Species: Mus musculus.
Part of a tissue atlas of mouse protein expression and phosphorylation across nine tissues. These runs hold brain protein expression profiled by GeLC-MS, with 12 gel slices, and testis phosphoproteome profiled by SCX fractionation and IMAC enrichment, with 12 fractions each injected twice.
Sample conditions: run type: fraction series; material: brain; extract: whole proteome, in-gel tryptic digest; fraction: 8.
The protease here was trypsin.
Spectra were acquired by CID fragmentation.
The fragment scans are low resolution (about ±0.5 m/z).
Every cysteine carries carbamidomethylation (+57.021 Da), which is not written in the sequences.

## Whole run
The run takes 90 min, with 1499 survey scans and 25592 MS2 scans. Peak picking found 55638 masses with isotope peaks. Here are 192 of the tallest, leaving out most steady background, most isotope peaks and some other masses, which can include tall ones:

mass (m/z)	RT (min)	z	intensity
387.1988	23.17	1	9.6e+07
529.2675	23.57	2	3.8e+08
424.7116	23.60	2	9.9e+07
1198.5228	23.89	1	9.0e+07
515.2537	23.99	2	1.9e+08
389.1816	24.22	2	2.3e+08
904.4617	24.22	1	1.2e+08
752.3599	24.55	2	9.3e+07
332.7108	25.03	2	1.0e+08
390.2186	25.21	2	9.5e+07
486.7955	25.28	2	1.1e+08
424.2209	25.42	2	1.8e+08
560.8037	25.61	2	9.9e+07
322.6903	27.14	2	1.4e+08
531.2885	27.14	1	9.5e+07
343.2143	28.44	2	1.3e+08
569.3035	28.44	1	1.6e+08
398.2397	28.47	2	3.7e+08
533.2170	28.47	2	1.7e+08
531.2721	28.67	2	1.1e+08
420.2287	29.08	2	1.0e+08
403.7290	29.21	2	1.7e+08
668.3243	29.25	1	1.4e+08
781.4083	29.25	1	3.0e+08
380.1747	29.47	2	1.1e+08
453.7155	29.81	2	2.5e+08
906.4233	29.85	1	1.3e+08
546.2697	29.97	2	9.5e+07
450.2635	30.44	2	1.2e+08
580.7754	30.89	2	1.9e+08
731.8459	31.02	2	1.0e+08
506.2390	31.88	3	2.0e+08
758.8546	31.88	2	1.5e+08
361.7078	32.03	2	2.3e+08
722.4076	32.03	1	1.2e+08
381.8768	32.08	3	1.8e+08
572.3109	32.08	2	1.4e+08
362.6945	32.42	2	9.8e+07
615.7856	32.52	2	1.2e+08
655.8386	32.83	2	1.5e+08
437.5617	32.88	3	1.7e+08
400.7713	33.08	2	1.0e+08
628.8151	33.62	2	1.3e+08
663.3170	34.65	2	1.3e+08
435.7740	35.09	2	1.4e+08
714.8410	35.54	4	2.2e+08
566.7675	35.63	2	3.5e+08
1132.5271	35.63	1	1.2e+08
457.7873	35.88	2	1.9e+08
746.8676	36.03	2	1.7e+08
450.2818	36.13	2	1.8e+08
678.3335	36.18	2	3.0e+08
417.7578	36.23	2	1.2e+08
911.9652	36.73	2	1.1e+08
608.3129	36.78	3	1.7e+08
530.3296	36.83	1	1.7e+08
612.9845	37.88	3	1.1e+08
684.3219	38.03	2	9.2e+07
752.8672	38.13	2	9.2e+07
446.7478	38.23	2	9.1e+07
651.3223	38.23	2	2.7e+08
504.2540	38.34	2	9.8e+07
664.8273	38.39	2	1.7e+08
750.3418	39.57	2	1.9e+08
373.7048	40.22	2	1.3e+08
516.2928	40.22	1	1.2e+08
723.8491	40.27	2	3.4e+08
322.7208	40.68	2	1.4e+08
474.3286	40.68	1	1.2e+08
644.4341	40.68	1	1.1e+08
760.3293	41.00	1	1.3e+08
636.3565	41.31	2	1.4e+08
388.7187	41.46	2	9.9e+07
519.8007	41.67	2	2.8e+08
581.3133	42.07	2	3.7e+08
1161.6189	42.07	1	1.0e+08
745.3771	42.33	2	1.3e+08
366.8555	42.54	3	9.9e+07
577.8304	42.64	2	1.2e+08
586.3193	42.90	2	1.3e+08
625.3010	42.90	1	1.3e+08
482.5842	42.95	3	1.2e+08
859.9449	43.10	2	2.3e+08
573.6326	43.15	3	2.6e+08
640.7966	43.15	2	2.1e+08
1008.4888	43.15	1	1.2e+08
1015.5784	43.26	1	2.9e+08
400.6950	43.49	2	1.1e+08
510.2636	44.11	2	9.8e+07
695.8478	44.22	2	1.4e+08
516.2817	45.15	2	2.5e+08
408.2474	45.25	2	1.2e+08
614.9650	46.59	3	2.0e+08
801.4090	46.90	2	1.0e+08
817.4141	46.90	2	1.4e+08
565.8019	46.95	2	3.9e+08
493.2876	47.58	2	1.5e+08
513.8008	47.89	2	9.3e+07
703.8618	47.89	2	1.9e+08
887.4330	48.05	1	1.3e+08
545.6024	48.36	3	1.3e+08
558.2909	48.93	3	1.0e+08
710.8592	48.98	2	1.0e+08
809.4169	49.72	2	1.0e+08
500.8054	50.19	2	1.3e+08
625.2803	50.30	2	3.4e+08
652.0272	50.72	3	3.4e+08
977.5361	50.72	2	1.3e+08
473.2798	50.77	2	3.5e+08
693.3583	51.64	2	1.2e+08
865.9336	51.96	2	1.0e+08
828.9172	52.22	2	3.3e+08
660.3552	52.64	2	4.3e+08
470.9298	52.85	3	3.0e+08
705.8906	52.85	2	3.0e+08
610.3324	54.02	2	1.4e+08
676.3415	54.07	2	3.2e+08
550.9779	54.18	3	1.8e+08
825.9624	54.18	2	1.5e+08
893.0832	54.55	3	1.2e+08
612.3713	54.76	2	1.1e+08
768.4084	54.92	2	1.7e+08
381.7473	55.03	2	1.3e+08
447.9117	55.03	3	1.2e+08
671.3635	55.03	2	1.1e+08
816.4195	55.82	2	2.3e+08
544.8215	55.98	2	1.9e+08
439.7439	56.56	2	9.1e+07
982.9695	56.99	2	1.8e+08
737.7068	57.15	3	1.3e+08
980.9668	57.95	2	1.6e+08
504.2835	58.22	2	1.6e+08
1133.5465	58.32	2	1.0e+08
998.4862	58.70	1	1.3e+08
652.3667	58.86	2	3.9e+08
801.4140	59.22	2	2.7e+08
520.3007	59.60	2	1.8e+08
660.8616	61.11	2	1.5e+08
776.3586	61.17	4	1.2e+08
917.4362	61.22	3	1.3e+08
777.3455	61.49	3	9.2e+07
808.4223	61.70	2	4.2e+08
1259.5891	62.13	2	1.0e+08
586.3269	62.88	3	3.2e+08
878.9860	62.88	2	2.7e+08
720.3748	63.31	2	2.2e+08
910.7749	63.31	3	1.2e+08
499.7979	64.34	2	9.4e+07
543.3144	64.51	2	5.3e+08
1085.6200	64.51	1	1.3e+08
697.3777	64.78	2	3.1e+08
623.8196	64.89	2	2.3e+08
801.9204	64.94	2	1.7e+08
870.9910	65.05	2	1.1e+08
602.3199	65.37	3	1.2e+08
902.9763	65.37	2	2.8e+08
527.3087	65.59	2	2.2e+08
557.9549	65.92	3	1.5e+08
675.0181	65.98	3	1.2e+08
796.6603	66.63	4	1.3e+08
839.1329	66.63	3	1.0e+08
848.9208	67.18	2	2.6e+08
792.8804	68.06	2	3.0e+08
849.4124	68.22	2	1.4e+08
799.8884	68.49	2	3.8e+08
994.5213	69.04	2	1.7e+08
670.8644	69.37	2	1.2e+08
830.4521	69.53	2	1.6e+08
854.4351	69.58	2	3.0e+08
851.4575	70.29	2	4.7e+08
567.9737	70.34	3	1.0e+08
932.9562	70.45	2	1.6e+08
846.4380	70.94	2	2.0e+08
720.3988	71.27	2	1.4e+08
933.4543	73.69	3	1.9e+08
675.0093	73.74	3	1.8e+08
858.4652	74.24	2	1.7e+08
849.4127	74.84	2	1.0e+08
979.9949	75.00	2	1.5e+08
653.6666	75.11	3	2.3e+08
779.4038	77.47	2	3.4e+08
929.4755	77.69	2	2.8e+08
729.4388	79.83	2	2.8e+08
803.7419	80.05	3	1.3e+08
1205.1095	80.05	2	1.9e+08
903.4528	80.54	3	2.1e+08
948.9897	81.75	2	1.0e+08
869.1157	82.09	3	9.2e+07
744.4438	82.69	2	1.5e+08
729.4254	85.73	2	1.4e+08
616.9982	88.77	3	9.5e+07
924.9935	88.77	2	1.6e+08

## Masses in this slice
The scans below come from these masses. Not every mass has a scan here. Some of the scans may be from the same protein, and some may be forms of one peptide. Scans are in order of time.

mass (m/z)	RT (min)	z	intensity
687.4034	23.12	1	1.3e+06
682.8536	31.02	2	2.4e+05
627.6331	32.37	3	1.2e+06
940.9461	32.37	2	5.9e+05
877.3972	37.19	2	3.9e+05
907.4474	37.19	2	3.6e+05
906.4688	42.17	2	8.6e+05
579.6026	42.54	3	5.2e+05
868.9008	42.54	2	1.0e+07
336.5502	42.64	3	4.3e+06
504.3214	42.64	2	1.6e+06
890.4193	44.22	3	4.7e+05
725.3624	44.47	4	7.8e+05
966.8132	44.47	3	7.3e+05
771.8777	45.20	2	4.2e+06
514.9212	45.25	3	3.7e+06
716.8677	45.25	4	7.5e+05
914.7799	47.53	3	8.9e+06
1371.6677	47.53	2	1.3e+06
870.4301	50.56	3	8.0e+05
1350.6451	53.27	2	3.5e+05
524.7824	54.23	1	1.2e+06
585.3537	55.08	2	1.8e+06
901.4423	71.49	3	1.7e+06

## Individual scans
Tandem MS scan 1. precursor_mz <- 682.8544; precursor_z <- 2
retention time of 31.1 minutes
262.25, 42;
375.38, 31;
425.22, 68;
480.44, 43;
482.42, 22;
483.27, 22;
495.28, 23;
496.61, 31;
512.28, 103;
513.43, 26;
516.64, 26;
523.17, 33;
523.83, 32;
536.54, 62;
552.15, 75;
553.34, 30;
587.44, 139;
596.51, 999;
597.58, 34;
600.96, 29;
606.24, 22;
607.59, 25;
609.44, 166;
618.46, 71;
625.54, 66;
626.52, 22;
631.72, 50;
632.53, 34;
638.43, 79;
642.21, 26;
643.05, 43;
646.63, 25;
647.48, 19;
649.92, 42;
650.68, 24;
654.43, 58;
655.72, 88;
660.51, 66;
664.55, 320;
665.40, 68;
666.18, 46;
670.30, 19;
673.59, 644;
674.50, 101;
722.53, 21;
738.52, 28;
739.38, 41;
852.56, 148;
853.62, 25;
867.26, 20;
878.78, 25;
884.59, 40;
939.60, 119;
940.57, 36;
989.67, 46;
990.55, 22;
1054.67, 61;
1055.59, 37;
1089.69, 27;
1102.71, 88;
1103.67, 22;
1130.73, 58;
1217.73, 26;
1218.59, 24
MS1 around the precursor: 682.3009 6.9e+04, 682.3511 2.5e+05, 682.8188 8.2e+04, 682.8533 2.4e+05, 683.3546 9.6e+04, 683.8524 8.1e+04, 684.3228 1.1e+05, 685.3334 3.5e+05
Assignments: 262.25 = y2 +DK | 375.38 = y3 +I | 625.54 = y5 +LH | 738.52 = y6 +I | 852.56 = y7 +N | 939.60 = y8 +S | 1054.67 = y9 +D | 596.51 = y10++ +H | 425.22 = b4 | 739.38 = b7 +SNI | 989.67 = b9 +LH | 1102.71 = b10 +I | 1217.73 = b11 +D | 587.44 = y10-H2O++ | 512.28 = b5 or y4 | 609.44 = b11++ or b6-NH3 | 673.59 = p-H2O++ | 626.52 = y5 M+1 | 853.62 = y7 M+1 | 940.57 = y8 M+1 | 990.55 = b9 M+1 | 1055.59 = y9 M+1 | 1103.67 = b10 M+1 | 1218.59 = b11 M+1
Ranked matches:
1) TAHDSNILHIDK selected as M+1, 99%
From: WD repeat-containing protein 41 (Wdr41, Q3UDP0)

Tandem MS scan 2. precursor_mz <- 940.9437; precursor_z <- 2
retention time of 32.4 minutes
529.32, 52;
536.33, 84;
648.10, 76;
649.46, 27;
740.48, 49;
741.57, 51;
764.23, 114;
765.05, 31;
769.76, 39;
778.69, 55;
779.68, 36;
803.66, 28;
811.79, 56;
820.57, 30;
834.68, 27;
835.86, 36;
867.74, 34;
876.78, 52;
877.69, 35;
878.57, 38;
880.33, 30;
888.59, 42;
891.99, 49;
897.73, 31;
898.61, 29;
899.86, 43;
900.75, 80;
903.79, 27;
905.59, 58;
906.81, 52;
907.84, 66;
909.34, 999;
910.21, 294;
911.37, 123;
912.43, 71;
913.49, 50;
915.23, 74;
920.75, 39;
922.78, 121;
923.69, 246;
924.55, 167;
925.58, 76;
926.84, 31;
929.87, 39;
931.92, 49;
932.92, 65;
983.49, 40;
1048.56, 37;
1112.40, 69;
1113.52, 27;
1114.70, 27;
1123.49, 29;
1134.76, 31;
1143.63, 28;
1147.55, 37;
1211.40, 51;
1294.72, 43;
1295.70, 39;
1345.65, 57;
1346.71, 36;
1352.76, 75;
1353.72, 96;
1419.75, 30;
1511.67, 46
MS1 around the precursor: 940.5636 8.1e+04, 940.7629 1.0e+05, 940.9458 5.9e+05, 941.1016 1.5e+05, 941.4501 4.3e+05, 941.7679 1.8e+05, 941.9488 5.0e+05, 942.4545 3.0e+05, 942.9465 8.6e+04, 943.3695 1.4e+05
Assignments: 536.33 = y4 | 983.49 = y8 | 1112.40 = y9 +E | 1211.40 = y10 +V | 1511.67 = y14 | 1345.65 = b13 | 1113.52 = y9 M+1 | 1346.71 = b13 M+1
Ranked matches:
1) KIQGGSVVEM[+15.9949]QGDEMTR, 90%
From: Isocitrate dehydrogenase [NADP] cytoplasmic (Idh1, O88844)

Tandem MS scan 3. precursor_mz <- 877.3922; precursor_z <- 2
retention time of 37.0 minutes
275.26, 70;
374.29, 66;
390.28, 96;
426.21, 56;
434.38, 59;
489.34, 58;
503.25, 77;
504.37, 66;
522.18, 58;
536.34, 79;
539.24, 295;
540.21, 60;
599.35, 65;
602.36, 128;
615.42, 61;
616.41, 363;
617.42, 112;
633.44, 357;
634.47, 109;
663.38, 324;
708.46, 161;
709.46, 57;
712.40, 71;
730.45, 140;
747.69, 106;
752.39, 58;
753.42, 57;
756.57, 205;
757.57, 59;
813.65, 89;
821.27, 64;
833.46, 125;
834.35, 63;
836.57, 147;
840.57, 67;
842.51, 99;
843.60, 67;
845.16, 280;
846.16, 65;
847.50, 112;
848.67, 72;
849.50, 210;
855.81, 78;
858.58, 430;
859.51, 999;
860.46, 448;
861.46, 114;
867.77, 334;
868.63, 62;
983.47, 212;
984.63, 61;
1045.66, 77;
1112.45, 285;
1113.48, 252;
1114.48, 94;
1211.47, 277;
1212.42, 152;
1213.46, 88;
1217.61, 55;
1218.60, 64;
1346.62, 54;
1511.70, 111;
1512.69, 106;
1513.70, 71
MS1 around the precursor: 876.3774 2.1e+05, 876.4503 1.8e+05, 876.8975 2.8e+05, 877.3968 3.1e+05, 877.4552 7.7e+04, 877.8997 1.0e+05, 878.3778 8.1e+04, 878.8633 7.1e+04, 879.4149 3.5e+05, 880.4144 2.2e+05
Assignments: 536.34 = y4 | 708.46 = y6 +GD | 836.57 = y7 +Q | 983.47 = y8 +M[+15.9949] | 1112.45 = y9 +E | 1211.47 = y10 +V | 1511.70 = y14 | 756.57 = y14++ | 1218.60 = b12 | 390.28 = y3-NH3 | 426.21 = b5-H2O | 709.46 = y6 M+1 | 984.63 = y8 M+1 | 1113.48 = y9 M+1 | 1212.42 = y10 M+1 | 1512.69 = y14 M+1
Ranked matches:
1) IQ[+0.9840]GGSVVEM[+15.9949]QGDEMTR, 30%
2) IQGGSVVEM[+15.9949]QGDEMTR selected as M+1, 10%
From: Isocitrate dehydrogenase [NADP] cytoplasmic (Idh1, O88844), if the peptide is right

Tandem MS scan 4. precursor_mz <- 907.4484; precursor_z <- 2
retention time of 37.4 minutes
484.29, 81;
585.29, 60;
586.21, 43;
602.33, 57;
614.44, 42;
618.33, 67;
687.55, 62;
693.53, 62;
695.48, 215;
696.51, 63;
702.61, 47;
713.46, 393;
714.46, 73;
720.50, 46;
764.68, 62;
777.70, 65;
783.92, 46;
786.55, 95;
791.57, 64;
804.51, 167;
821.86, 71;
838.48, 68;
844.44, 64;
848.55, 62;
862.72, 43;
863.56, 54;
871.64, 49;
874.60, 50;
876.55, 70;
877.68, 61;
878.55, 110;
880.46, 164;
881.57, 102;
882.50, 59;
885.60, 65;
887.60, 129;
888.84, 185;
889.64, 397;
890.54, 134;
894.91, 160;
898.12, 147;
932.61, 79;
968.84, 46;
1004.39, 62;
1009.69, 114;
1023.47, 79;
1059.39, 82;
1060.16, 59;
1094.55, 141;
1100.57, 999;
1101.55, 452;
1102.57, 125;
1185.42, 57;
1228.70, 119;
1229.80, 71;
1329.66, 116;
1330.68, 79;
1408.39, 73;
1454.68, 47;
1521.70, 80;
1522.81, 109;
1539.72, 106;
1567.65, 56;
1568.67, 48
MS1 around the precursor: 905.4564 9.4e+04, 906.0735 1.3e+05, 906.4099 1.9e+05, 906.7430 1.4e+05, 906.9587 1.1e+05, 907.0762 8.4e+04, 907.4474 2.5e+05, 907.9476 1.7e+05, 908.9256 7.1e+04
Assignments: 618.33 = y6 | 804.51 = y8 +GE | 1101.55 = y11 +PAQ[+0.9840] | 484.29 = b5 | 585.29 = b6 +T | 713.46 = b7 +Q | 881.57 = b9 +PA | 695.48 = b7-H2O | 863.56 = b9-H2O | 714.46 = b7 M+1 | 882.50 = b9 M+1 | 1102.57 = y11 M+1
Ranked matches:
1) AVAIETQPAQ[+0.9840]GESDAVAR, 60%
2) AVAIETQPAQGESDAVAR selected as M+1, 30%
From: Microtubule-associated protein 6 (Map6, Q7TSJ2)

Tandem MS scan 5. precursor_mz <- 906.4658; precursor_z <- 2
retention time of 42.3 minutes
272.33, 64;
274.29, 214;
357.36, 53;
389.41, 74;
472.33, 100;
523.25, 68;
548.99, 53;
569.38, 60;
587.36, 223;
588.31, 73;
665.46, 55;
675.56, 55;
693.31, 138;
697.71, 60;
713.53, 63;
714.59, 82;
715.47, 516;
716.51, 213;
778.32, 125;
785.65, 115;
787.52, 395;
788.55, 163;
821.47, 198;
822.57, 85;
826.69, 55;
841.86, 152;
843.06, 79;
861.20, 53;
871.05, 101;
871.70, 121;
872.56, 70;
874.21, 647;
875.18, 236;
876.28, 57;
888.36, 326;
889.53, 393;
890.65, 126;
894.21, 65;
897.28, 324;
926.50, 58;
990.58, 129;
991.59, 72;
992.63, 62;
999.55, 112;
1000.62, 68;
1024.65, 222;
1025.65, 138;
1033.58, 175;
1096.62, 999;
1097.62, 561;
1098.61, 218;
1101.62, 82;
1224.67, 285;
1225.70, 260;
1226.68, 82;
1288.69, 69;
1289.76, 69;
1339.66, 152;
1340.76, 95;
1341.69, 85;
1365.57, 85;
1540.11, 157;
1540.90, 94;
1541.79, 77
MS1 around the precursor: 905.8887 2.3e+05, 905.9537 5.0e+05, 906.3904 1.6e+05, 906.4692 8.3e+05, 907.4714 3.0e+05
Assignments: 272.33 = y2 +PR | 787.52 = y6 | 999.55 = y8 +PD | 1096.62 = y9 +P | 548.99 = y9++ | 1224.67 = y10 +K | 1339.66 = y11 +D | 785.65 = y13++ +DD | 357.36 = b3 +KLD | 472.33 = b4 +D | 587.36 = b5 +D | 715.47 = b6 +K | 1024.65 = b9 +PPD | 569.38 = b5-H2O | 897.28 = p-H2O++ | 588.31 = b5 M+1 | 716.51 = b6 M+1 | 788.55 = y6 M+1 | 1000.62 = y8 M+1 | 1025.65 = b9 M+1 | 1097.62 = y9 M+1 | 1225.70 = y10 M+1 | 1340.76 = y11 M+1
Ranked matches:
1) KLDDDKPPDICLEPR selected as M+1, 90%
From: PHD finger protein 24 (Phf24, Q80TL4)

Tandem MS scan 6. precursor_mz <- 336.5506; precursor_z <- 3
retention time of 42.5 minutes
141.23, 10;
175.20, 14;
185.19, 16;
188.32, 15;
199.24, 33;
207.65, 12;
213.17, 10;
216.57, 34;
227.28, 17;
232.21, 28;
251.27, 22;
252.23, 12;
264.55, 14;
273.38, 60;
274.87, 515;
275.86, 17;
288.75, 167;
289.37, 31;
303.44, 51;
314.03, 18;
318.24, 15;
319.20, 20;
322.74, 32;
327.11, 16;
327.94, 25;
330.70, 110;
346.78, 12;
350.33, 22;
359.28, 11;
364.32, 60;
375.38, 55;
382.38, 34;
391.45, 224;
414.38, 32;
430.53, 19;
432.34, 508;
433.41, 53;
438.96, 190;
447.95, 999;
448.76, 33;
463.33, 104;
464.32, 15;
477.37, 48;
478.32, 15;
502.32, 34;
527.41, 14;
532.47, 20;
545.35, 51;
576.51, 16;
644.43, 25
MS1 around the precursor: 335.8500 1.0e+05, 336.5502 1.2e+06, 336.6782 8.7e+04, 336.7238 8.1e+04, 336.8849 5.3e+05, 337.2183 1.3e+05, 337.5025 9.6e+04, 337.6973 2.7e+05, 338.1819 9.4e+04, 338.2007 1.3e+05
Assignments: 375.38 = y3 +SIR | 432.34 = y4 +G | 545.35 = y5 +L | 273.38 = y5++ | 644.43 = y6 +V | 322.74 = y6++ | 391.45 = y7++ +H | 447.95 = y8++ +L | 364.32 = b3 +ILH | 463.33 = b4 +V | 232.21 = b4++ | 288.75 = b5++ +L | 438.96 = y8-H2O++ | 199.24 = a2 | 330.70 = p-H2O+++ | 433.41 = y4 M+1 | 464.32 = b4 M+1
Ranked matches:
1) ILHVLGSIR, 99%
From: Actin-related protein 10 (Actr10, Q9QZB7)

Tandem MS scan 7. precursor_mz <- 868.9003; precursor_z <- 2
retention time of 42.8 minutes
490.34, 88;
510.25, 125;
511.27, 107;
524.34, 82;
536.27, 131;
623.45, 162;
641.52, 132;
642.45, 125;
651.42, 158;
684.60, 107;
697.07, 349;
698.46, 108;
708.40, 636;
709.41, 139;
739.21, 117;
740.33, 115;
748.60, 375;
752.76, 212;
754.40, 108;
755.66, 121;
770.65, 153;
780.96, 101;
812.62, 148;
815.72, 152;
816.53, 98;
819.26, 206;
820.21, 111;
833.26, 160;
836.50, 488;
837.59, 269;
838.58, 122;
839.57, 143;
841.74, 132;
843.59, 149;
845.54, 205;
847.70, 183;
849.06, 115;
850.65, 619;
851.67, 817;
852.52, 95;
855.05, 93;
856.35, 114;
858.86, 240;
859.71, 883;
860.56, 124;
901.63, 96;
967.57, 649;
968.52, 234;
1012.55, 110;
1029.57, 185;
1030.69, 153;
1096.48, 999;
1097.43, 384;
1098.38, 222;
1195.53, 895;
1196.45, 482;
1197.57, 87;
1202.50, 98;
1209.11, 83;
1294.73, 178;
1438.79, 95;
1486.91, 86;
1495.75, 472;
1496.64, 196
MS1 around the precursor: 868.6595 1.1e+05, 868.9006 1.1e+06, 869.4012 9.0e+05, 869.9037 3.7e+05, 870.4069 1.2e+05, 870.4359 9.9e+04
Assignments: 536.27 = y4 | 651.42 = y5 +D | 708.40 = y6 +G | 836.50 = y7 +Q | 967.57 = y8 +M | 1096.48 = y9 +E | 1195.53 = y10 +V | 1294.73 = y11 +V | 1438.79 = y13 +GS | 1495.75 = y14 +G | 748.60 = y14++ | 812.62 = y15++ +Q | 641.52 = b7 | 770.65 = b8 +E | 901.63 = b9 +M | 1029.57 = b10 +Q | 524.34 = b6-H2O | 623.45 = b7-H2O | 1012.55 = b10-NH3 | 859.71 = p-H2O++ | 709.41 = y6 M+1 | 837.59 = y7 M+1 | 968.52 = y8 M+1 | 1030.69 = b10 M+1 | 1097.43 = y9 M+1 | 1196.45 = y10 M+1 | 1496.64 = y14 M+1
Ranked matches:
1) IQGGSVVEMQGDEMTR, 99%
From: Isocitrate dehydrogenase [NADP] cytoplasmic (Idh1, O88844)

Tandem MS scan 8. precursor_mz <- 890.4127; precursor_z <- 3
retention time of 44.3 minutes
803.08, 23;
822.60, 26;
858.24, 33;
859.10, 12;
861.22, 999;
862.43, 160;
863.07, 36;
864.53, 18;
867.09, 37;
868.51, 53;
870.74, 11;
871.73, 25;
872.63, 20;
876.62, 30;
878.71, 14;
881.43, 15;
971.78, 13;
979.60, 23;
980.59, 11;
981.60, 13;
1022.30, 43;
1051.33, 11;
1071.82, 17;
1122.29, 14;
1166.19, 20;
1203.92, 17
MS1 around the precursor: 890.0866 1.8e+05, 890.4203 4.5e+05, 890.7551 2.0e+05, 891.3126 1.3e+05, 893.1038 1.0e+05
Assignments: 822.60 = y14++ | 858.24 = y15++ +A
Ranked matches:
1) FDYTVTN[+0.9840]LAGGPKPHSHYDTEYR, 55%
From: Lysophosphatidic acid phosphatase type 6 (Acp6, Q8BP40), if the peptide is right

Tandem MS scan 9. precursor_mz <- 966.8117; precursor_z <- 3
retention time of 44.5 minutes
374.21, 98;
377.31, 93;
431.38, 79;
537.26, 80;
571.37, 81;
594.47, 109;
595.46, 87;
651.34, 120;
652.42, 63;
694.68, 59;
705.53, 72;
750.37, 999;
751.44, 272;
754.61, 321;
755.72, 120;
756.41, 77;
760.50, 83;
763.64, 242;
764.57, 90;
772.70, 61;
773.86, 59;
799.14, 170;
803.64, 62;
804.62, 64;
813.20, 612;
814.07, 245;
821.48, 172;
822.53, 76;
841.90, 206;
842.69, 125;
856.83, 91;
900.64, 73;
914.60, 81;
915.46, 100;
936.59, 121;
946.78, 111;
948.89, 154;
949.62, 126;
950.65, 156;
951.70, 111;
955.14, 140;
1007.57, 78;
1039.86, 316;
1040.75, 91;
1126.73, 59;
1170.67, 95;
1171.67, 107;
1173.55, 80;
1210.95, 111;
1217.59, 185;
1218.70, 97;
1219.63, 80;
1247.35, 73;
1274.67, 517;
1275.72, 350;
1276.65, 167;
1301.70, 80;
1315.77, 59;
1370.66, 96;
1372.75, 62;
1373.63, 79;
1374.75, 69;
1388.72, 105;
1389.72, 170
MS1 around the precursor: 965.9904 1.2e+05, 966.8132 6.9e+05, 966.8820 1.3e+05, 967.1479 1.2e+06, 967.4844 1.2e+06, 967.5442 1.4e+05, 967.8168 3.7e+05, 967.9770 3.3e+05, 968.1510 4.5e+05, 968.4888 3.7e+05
Assignments: 821.48 = y9 | 936.59 = y10 +D | 1007.57 = y11 +A | 1217.59 = y13 +PI | 1274.67 = y14 +G | 1373.63 = y15 +V | 948.89 = y20++ | 571.37 = b5 | 915.46 = b8 +PSC | 1301.70 = b12 | 1388.72 = b13 +S | 763.64 = b14++ +H | 813.20 = b15++ +V | 841.90 = b16++ +G | 946.78 = b18++ +PI | 1039.86 = b20++ +AD | 1126.73 = b22++ +SS | 1210.95 = b24++ +PA | 1170.67 = b11-H2O | 1171.67 = b11-NH3 | 1370.66 = b13-H2O | 754.61 = b14-H2O++ | 651.34 = b6-NH3 or b12++ | 822.53 = y9 M+1 | 1218.70 = y13 M+1 | 1275.72 = y14 M+1 | 1374.75 = y15 M+1
Ranked matches:
1) RLTEAPSCSVSISHVGPIADSSPAASSSK, 99%
From: PHD finger protein 24 (Phf24, Q80TL4)

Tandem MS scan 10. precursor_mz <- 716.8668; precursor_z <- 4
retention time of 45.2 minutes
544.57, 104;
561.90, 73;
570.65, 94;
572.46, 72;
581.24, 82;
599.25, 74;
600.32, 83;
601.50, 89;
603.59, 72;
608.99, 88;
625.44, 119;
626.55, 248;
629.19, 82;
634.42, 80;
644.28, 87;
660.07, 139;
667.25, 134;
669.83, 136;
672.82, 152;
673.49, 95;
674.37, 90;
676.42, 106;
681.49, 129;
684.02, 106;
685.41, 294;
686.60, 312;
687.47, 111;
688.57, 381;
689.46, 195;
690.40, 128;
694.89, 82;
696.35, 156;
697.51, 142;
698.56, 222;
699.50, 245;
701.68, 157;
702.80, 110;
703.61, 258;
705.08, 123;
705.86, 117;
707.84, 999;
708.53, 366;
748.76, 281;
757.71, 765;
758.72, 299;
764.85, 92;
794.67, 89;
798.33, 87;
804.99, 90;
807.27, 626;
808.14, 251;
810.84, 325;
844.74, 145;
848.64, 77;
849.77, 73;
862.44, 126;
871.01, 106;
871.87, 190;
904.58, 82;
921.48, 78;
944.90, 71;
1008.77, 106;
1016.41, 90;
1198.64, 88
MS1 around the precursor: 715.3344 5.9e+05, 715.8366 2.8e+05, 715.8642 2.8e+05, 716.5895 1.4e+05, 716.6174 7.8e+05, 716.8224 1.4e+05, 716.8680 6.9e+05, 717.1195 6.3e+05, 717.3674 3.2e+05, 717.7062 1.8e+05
Assignments: 696.35 = y5 | 757.71 = y12++ | 807.27 = y13++ +V | 871.01 = y14++ +Q | 921.48 = y15++ +T | 1008.77 = y17++ +SS | 810.84 = y20+++ +HLY | 572.46 = b5 | 685.41 = b6 +L | 626.55 = b11++
Ranked matches:
1) LGYTHLYSSTQVSVRPLQHTQYER selected as M+1, 55%
2) LGYTHLYSSTQVSVRPLQ[+0.9840]HTQYER, 15%
3) LGYTHLYSSTQ[+0.9840]VSVRPLQHTQYER, 15%
From: Dolichyl-diphosphooligosaccharide--protein glycosyltransferase 48 kDa subunit (Ddost, O54734)

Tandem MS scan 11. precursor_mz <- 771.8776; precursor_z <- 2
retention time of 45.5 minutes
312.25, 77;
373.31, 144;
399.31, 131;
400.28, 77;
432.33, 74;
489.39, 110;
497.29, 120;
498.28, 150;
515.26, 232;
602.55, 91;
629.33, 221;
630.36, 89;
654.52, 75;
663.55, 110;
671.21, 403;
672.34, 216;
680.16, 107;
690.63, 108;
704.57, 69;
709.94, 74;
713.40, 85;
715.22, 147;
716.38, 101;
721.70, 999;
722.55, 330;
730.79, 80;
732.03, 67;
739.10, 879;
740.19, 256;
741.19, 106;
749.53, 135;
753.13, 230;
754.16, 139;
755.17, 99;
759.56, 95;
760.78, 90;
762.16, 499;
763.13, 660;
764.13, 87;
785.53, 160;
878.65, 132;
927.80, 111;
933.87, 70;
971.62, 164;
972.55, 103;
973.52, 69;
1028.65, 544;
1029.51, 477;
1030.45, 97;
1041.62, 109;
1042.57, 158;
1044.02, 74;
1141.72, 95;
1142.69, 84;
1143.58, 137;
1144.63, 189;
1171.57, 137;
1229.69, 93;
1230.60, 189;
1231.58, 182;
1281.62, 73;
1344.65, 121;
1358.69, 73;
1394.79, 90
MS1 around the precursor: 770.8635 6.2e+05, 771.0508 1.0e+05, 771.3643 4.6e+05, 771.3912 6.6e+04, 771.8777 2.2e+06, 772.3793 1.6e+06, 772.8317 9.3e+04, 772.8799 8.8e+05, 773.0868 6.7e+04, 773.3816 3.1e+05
Assignments: 515.26 = y4 | 671.21 = y5 +R | 1029.51 = y9 | 629.33 = b6 | 785.53 = b8 +VG | 1028.65 = b10 +SR | 498.28 = y4-NH3 | 654.52 = y5-NH3 | 373.31 = a4 | 497.29 = y4-H2O or b5-NH3 | 763.13 = p-H2O++ | 630.36 = b6 M+1 | 672.34 = y5 M+1 | 1030.45 = y9 M+1
Ranked matches:
1) SSEPLDVGSRNPER, 90%
From: Synaptojanin-2 (Synj2, Q9D2G5)

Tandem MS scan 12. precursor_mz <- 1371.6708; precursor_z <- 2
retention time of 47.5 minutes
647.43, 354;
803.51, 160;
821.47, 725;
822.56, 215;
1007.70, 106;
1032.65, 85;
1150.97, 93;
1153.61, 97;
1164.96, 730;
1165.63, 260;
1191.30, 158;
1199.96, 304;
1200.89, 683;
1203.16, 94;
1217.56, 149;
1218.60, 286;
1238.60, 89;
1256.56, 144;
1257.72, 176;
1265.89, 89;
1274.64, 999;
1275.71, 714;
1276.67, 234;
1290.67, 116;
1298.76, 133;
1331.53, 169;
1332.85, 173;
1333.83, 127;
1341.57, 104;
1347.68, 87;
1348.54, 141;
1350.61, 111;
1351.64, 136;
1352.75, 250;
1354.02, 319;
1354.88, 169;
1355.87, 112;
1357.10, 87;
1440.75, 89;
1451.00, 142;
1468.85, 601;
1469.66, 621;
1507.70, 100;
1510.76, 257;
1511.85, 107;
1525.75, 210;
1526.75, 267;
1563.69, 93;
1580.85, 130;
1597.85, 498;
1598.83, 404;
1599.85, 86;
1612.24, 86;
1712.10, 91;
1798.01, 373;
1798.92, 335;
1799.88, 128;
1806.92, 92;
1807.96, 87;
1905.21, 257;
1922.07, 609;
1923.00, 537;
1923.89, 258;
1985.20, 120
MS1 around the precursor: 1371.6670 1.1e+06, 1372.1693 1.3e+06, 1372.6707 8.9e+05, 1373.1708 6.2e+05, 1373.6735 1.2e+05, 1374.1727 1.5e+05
Relative to scan 9, the neutral mass is about 156.09 Da lighter. Shared peaks include that scan's y9, y13 and y14.
Assignments: 647.43 = y7 | 821.47 = y9 +SS | 1217.56 = y13 | 1274.64 = y14 +G | 1510.76 = y16 +HV | 1597.85 = y17 +S | 1798.01 = y19 +SI | 1164.96 = y24++ | 1199.96 = y25++ +A | 1032.65 = b10 | 1468.85 = b14 | 1525.75 = b15 +G | 1806.92 = b18 +PIA | 1922.07 = b19 +D | 1298.76 = b27++ | 803.51 = y9-H2O | 1580.85 = y17-NH3 | 1191.30 = y25-H2O++ | 1351.64 = b13-H2O | 1507.70 = b15-H2O | 1440.75 = a14 | 822.56 = y9 M+1 | 1275.71 = y14 M+1 | 1469.66 = b14 M+1 | 1511.85 = y16 M+1 | 1598.83 = y17 M+1 | 1798.92 = y19 M+1 | 1807.96 = b18 M+1 | 1923.00 = b19 M+1
Ranked matches:
1) LTEAPSCSVSISHVGPIADSSPAASSSK, 90%
From: PHD finger protein 24 (Phf24, Q80TL4)

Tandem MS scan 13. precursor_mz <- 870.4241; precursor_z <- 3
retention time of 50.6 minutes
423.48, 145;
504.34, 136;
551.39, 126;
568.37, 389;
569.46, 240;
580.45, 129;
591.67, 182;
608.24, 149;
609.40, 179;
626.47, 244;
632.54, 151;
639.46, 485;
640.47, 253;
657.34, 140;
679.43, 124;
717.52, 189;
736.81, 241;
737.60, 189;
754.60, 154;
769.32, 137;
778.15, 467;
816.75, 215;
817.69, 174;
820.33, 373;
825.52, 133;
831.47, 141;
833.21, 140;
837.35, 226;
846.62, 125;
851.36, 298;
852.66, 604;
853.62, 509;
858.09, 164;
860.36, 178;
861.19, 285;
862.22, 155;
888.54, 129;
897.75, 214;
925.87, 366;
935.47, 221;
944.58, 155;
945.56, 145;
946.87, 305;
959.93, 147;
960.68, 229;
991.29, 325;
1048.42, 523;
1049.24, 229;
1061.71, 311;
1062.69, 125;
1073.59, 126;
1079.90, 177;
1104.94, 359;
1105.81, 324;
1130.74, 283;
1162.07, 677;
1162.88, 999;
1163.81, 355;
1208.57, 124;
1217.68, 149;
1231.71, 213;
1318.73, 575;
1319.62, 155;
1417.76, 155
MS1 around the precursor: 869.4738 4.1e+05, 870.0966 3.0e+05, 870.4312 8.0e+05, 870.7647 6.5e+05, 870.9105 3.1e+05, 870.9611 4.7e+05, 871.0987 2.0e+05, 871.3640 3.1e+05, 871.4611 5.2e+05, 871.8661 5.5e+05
Assignments: 580.45 = y4 | 717.52 = y5 +H | 944.58 = y7 +QV | 754.60 = y12++ | 925.87 = y15++ +EGR[+0.9840] | 991.29 = y16++ +M | 1048.42 = y17++ +N | 1104.94 = y18++ +L | 1162.88 = y19++ +D | 897.75 = b15++ | 946.87 = b16++ +V | 1079.90 = b18++ +HE | 860.36 = a7 | 833.21 = y13++ or b14++ | 888.54 = b7 or b15-H2O++
Ranked matches:
1) VWDLNMEGR[+0.9840]PVETHQVHEYLR, 65%
2) VWDLNMEGRPVETHQ[+0.9840]VHEYLR, 15%
3) VWDLN[+0.9840]MEGRPVETHQVHEYLR, 5%
The doubt is over which residue is modified.
From: Serine/threonine-protein phosphatase 2A 55 kDa regulatory subunit B delta isoform (Ppp2r2d, Q925E7)

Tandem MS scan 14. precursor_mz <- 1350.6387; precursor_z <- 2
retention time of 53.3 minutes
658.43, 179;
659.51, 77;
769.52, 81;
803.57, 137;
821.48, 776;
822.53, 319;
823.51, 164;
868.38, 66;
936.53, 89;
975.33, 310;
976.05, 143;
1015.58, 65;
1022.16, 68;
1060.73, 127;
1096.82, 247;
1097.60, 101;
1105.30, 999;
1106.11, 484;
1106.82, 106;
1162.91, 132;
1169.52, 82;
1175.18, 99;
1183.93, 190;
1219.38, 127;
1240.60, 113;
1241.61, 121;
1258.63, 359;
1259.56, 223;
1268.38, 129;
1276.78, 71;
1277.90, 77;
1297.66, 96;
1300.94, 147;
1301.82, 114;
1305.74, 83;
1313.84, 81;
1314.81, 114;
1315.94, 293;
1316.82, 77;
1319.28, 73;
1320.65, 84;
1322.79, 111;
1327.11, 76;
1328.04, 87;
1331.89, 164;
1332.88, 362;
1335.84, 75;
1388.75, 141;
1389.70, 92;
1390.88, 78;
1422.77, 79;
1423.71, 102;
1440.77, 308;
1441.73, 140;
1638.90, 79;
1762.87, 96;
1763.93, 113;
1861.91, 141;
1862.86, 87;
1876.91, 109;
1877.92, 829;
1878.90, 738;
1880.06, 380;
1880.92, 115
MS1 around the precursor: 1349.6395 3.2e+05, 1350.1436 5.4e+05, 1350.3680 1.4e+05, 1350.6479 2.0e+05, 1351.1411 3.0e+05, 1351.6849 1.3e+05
Assignments: 658.43 = y6 | 821.48 = y7 +Y | 936.53 = y8 +D | 1440.77 = y13 | 1638.90 = y15 +PT | 1105.30 = y20++ | 1219.38 = y22++ +ID | 1258.63 = b11 | 1762.87 = b16 | 1877.92 = b17 +D | 1422.77 = y13-H2O | 1423.71 = y13-NH3 | 1240.60 = b11-H2O | 1241.61 = b11-NH3 | 1060.73 = b9 or b19-H2O++ | 659.51 = y6 M+1 | 822.53 = y7 M+1 | 1259.56 = b11 M+1 | 1441.73 = y13 M+1 | 1763.93 = b16 M+1 | 1878.90 = b17 M+1
Ranked matches:
1) FNIDGNNERPTPPPNVDYPLDGEK selected as M+2, 50%
2) FNIDGNNERPTPPPN[+0.9840]VDYPLDGEK selected as M+1, 20%
3) FNIDGN[+0.9840]NERPTPPPNVDYPLDGEK selected as M+1, 5%
4) FNIDGNN[+0.9840]ERPTPPPNVDYPLDGEK selected as M+1, 5%
Either deamidation, or the instrument picked a heavier isotope.
From: Actin-related protein 10 (Actr10, Q9QZB7)

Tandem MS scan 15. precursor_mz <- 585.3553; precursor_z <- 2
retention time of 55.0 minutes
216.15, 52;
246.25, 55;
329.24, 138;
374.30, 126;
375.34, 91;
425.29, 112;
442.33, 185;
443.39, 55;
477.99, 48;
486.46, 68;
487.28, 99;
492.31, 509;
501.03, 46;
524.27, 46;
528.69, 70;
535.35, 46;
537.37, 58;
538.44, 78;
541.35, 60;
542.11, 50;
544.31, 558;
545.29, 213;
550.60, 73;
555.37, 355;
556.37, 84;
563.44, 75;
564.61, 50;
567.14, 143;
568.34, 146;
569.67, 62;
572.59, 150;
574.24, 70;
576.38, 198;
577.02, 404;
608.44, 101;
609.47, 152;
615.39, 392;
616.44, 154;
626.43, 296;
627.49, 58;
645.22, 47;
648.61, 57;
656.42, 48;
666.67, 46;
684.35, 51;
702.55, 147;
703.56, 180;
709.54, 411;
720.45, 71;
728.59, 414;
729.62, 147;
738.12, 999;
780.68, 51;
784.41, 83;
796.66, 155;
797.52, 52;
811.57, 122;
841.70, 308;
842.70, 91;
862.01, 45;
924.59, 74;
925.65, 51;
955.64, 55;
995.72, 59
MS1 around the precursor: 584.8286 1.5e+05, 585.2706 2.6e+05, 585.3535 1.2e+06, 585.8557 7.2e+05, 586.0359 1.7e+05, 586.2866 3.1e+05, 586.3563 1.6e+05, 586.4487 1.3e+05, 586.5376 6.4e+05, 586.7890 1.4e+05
Assignments: 246.25 = y2 +AR | 374.30 = y3 +Q | 487.28 = y4 +L | 544.31 = y5 +G | 615.39 = y6 +A | 728.59 = y7 +I | 841.70 = y8 +L | 477.99 = y9++ +L | 216.15 = b2 +NT | 329.24 = b3 +L | 442.33 = b4 +L | 555.37 = b5 +I | 626.43 = b6 +A | 796.66 = b8 +GL | 924.59 = b9 +Q | 995.72 = b10 +A | 425.29 = b4-NH3 | 537.37 = b5-H2O | 538.44 = b5-NH3 | 608.44 = b6-H2O | 609.47 = b6-NH3 | 576.38 = p-H2O++ | 443.39 = b4 M+1 | 545.29 = y5 M+1 | 556.37 = b5 M+1 | 616.44 = y6 M+1 | 627.49 = b6 M+1 | 729.62 = y7 M+1 | 797.52 = b8 M+1 | 842.70 = y8 M+1 | 925.65 = b9 M+1
Ranked matches:
1) NTLLIAGLQAR, 99%
From: Dolichyl-diphosphooligosaccharide--protein glycosyltransferase 48 kDa subunit (Ddost, O54734)

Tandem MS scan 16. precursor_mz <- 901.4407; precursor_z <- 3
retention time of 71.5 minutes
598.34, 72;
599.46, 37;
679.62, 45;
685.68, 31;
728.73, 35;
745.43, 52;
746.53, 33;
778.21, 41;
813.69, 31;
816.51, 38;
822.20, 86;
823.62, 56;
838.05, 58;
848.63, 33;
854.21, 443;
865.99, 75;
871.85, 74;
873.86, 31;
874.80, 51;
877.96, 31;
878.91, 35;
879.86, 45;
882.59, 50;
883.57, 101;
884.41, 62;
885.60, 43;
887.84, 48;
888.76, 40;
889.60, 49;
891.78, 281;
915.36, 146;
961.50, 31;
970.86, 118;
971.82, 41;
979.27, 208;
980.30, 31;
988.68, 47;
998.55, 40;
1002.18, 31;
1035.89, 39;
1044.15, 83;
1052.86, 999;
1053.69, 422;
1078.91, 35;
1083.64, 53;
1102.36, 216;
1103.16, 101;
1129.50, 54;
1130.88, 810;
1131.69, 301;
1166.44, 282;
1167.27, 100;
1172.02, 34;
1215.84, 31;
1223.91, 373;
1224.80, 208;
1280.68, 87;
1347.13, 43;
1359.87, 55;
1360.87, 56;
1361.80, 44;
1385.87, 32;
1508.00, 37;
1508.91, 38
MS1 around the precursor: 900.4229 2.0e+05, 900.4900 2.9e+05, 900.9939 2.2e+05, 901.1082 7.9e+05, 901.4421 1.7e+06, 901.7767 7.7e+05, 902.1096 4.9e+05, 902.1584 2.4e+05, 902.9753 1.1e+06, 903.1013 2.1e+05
Assignments: 822.20 = y14++ | 915.36 = y16++ +SV | 979.27 = y17++ +Q | 1052.86 = y18++ +F | 1102.36 = y19++ +V | 1130.88 = y20++ +G | 1166.44 = y21++ +A | 1223.91 = y22++ +D | 1280.68 = y23++ +L | 854.21 = y23+++ | 598.34 = b7 | 745.43 = b8 +F | 1044.15 = y18-H2O++ | 970.86 = y17-H2O++ or y17-NH3++ | 599.46 = b7 M+1 | 746.53 = b8 M+1
Ranked matches:
1) AALDAGVFQSVWVSTDHDEIEN[+0.9840]VAK, 65%
2) AALDAGVFQ[+0.9840]SVWVSTDHDEIENVAK, 15%
The doubt is over which residue is modified.
From: N-acylneuraminate cytidylyltransferase (Cmas, Q99KK2), if the peptide is right

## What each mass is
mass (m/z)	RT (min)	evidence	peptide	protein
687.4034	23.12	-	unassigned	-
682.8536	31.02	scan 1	TAHDSNILHIDK selected as M+1	Wdr41
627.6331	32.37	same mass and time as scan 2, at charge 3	KIQGGSVVEM[+15.9949]QGDEMTR	Idh1
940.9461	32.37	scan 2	KIQGGSVVEM[+15.9949]QGDEMTR	Idh1
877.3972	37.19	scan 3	IQ[+0.9840]GGSVVEM[+15.9949]QGDEMTR (only a guess)	Idh1, if the peptide is right
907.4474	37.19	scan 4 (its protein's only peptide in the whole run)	AVAIETQPAQ[+0.9840]GESDAVAR (modification uncertain)	Map6 (rests on one peptide)
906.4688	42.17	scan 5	KLDDDKPPDICLEPR selected as M+1	Phf24
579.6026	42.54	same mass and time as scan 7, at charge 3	IQGGSVVEMQGDEMTR	Idh1
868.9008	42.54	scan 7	IQGGSVVEMQGDEMTR	Idh1
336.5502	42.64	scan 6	ILHVLGSIR	Actr10
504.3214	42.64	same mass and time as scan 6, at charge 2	ILHVLGSIR	Actr10
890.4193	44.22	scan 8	FDYTVTN[+0.9840]LAGGPKPHSHYDTEYR (uncertain)	Acp6, if the peptide is right
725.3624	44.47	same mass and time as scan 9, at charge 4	RLTEAPSCSVSISHVGPIADSSPAASSSK	Phf24
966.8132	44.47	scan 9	RLTEAPSCSVSISHVGPIADSSPAASSSK	Phf24
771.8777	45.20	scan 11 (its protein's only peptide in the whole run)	SSEPLDVGSRNPER	Synj2 (rests on one peptide)
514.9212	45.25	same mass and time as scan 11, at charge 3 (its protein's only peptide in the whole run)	SSEPLDVGSRNPER	Synj2 (rests on one peptide)
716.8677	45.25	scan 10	LGYTHLYSSTQVSVRPLQHTQYER selected as M+1 (modification uncertain)	Ddost
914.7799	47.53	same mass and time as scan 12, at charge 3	LTEAPSCSVSISHVGPIADSSPAASSSK	Phf24
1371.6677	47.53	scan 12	LTEAPSCSVSISHVGPIADSSPAASSSK	Phf24
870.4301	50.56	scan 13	VWDLNMEGR[+0.9840]PVETHQVHEYLR (site uncertain)	Ppp2r2d
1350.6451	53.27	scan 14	FNIDGNNERPTPPPNVDYPLDGEK selected as M+2 (uncertain)	Actr10
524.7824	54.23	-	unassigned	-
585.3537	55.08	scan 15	NTLLIAGLQAR	Ddost
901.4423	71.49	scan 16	AALDAGVFQSVWVSTDHDEIEN[+0.9840]VAK (uncertain)	Cmas, if the peptide is right

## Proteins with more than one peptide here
- Scans 2 and 7: 2 peptides of Isocitrate dehydrogenase [NADP] cytoplasmic (Idh1, O88844). These scans cover residues 4-20 of its 414 residues. Scan 3 may belong here too.
- Scans 5, 9 and 12: 3 peptides of PHD finger protein 24 (Phf24, Q80TL4). These scans cover residues 110-124 and 327-355 of its 400 residues.
- Scans 6 and 14: 2 peptides of Actin-related protein 10 (Actr10, Q9QZB7). These scans cover residues 231-263 of its 417 residues.
- Scans 10 and 15: 2 peptides of Dolichyl-diphosphooligosaccharide--protein glycosyltransferase 48 kDa subunit (Ddost, O54734). These scans cover residues 225-235 and 382-405 of its 441 residues.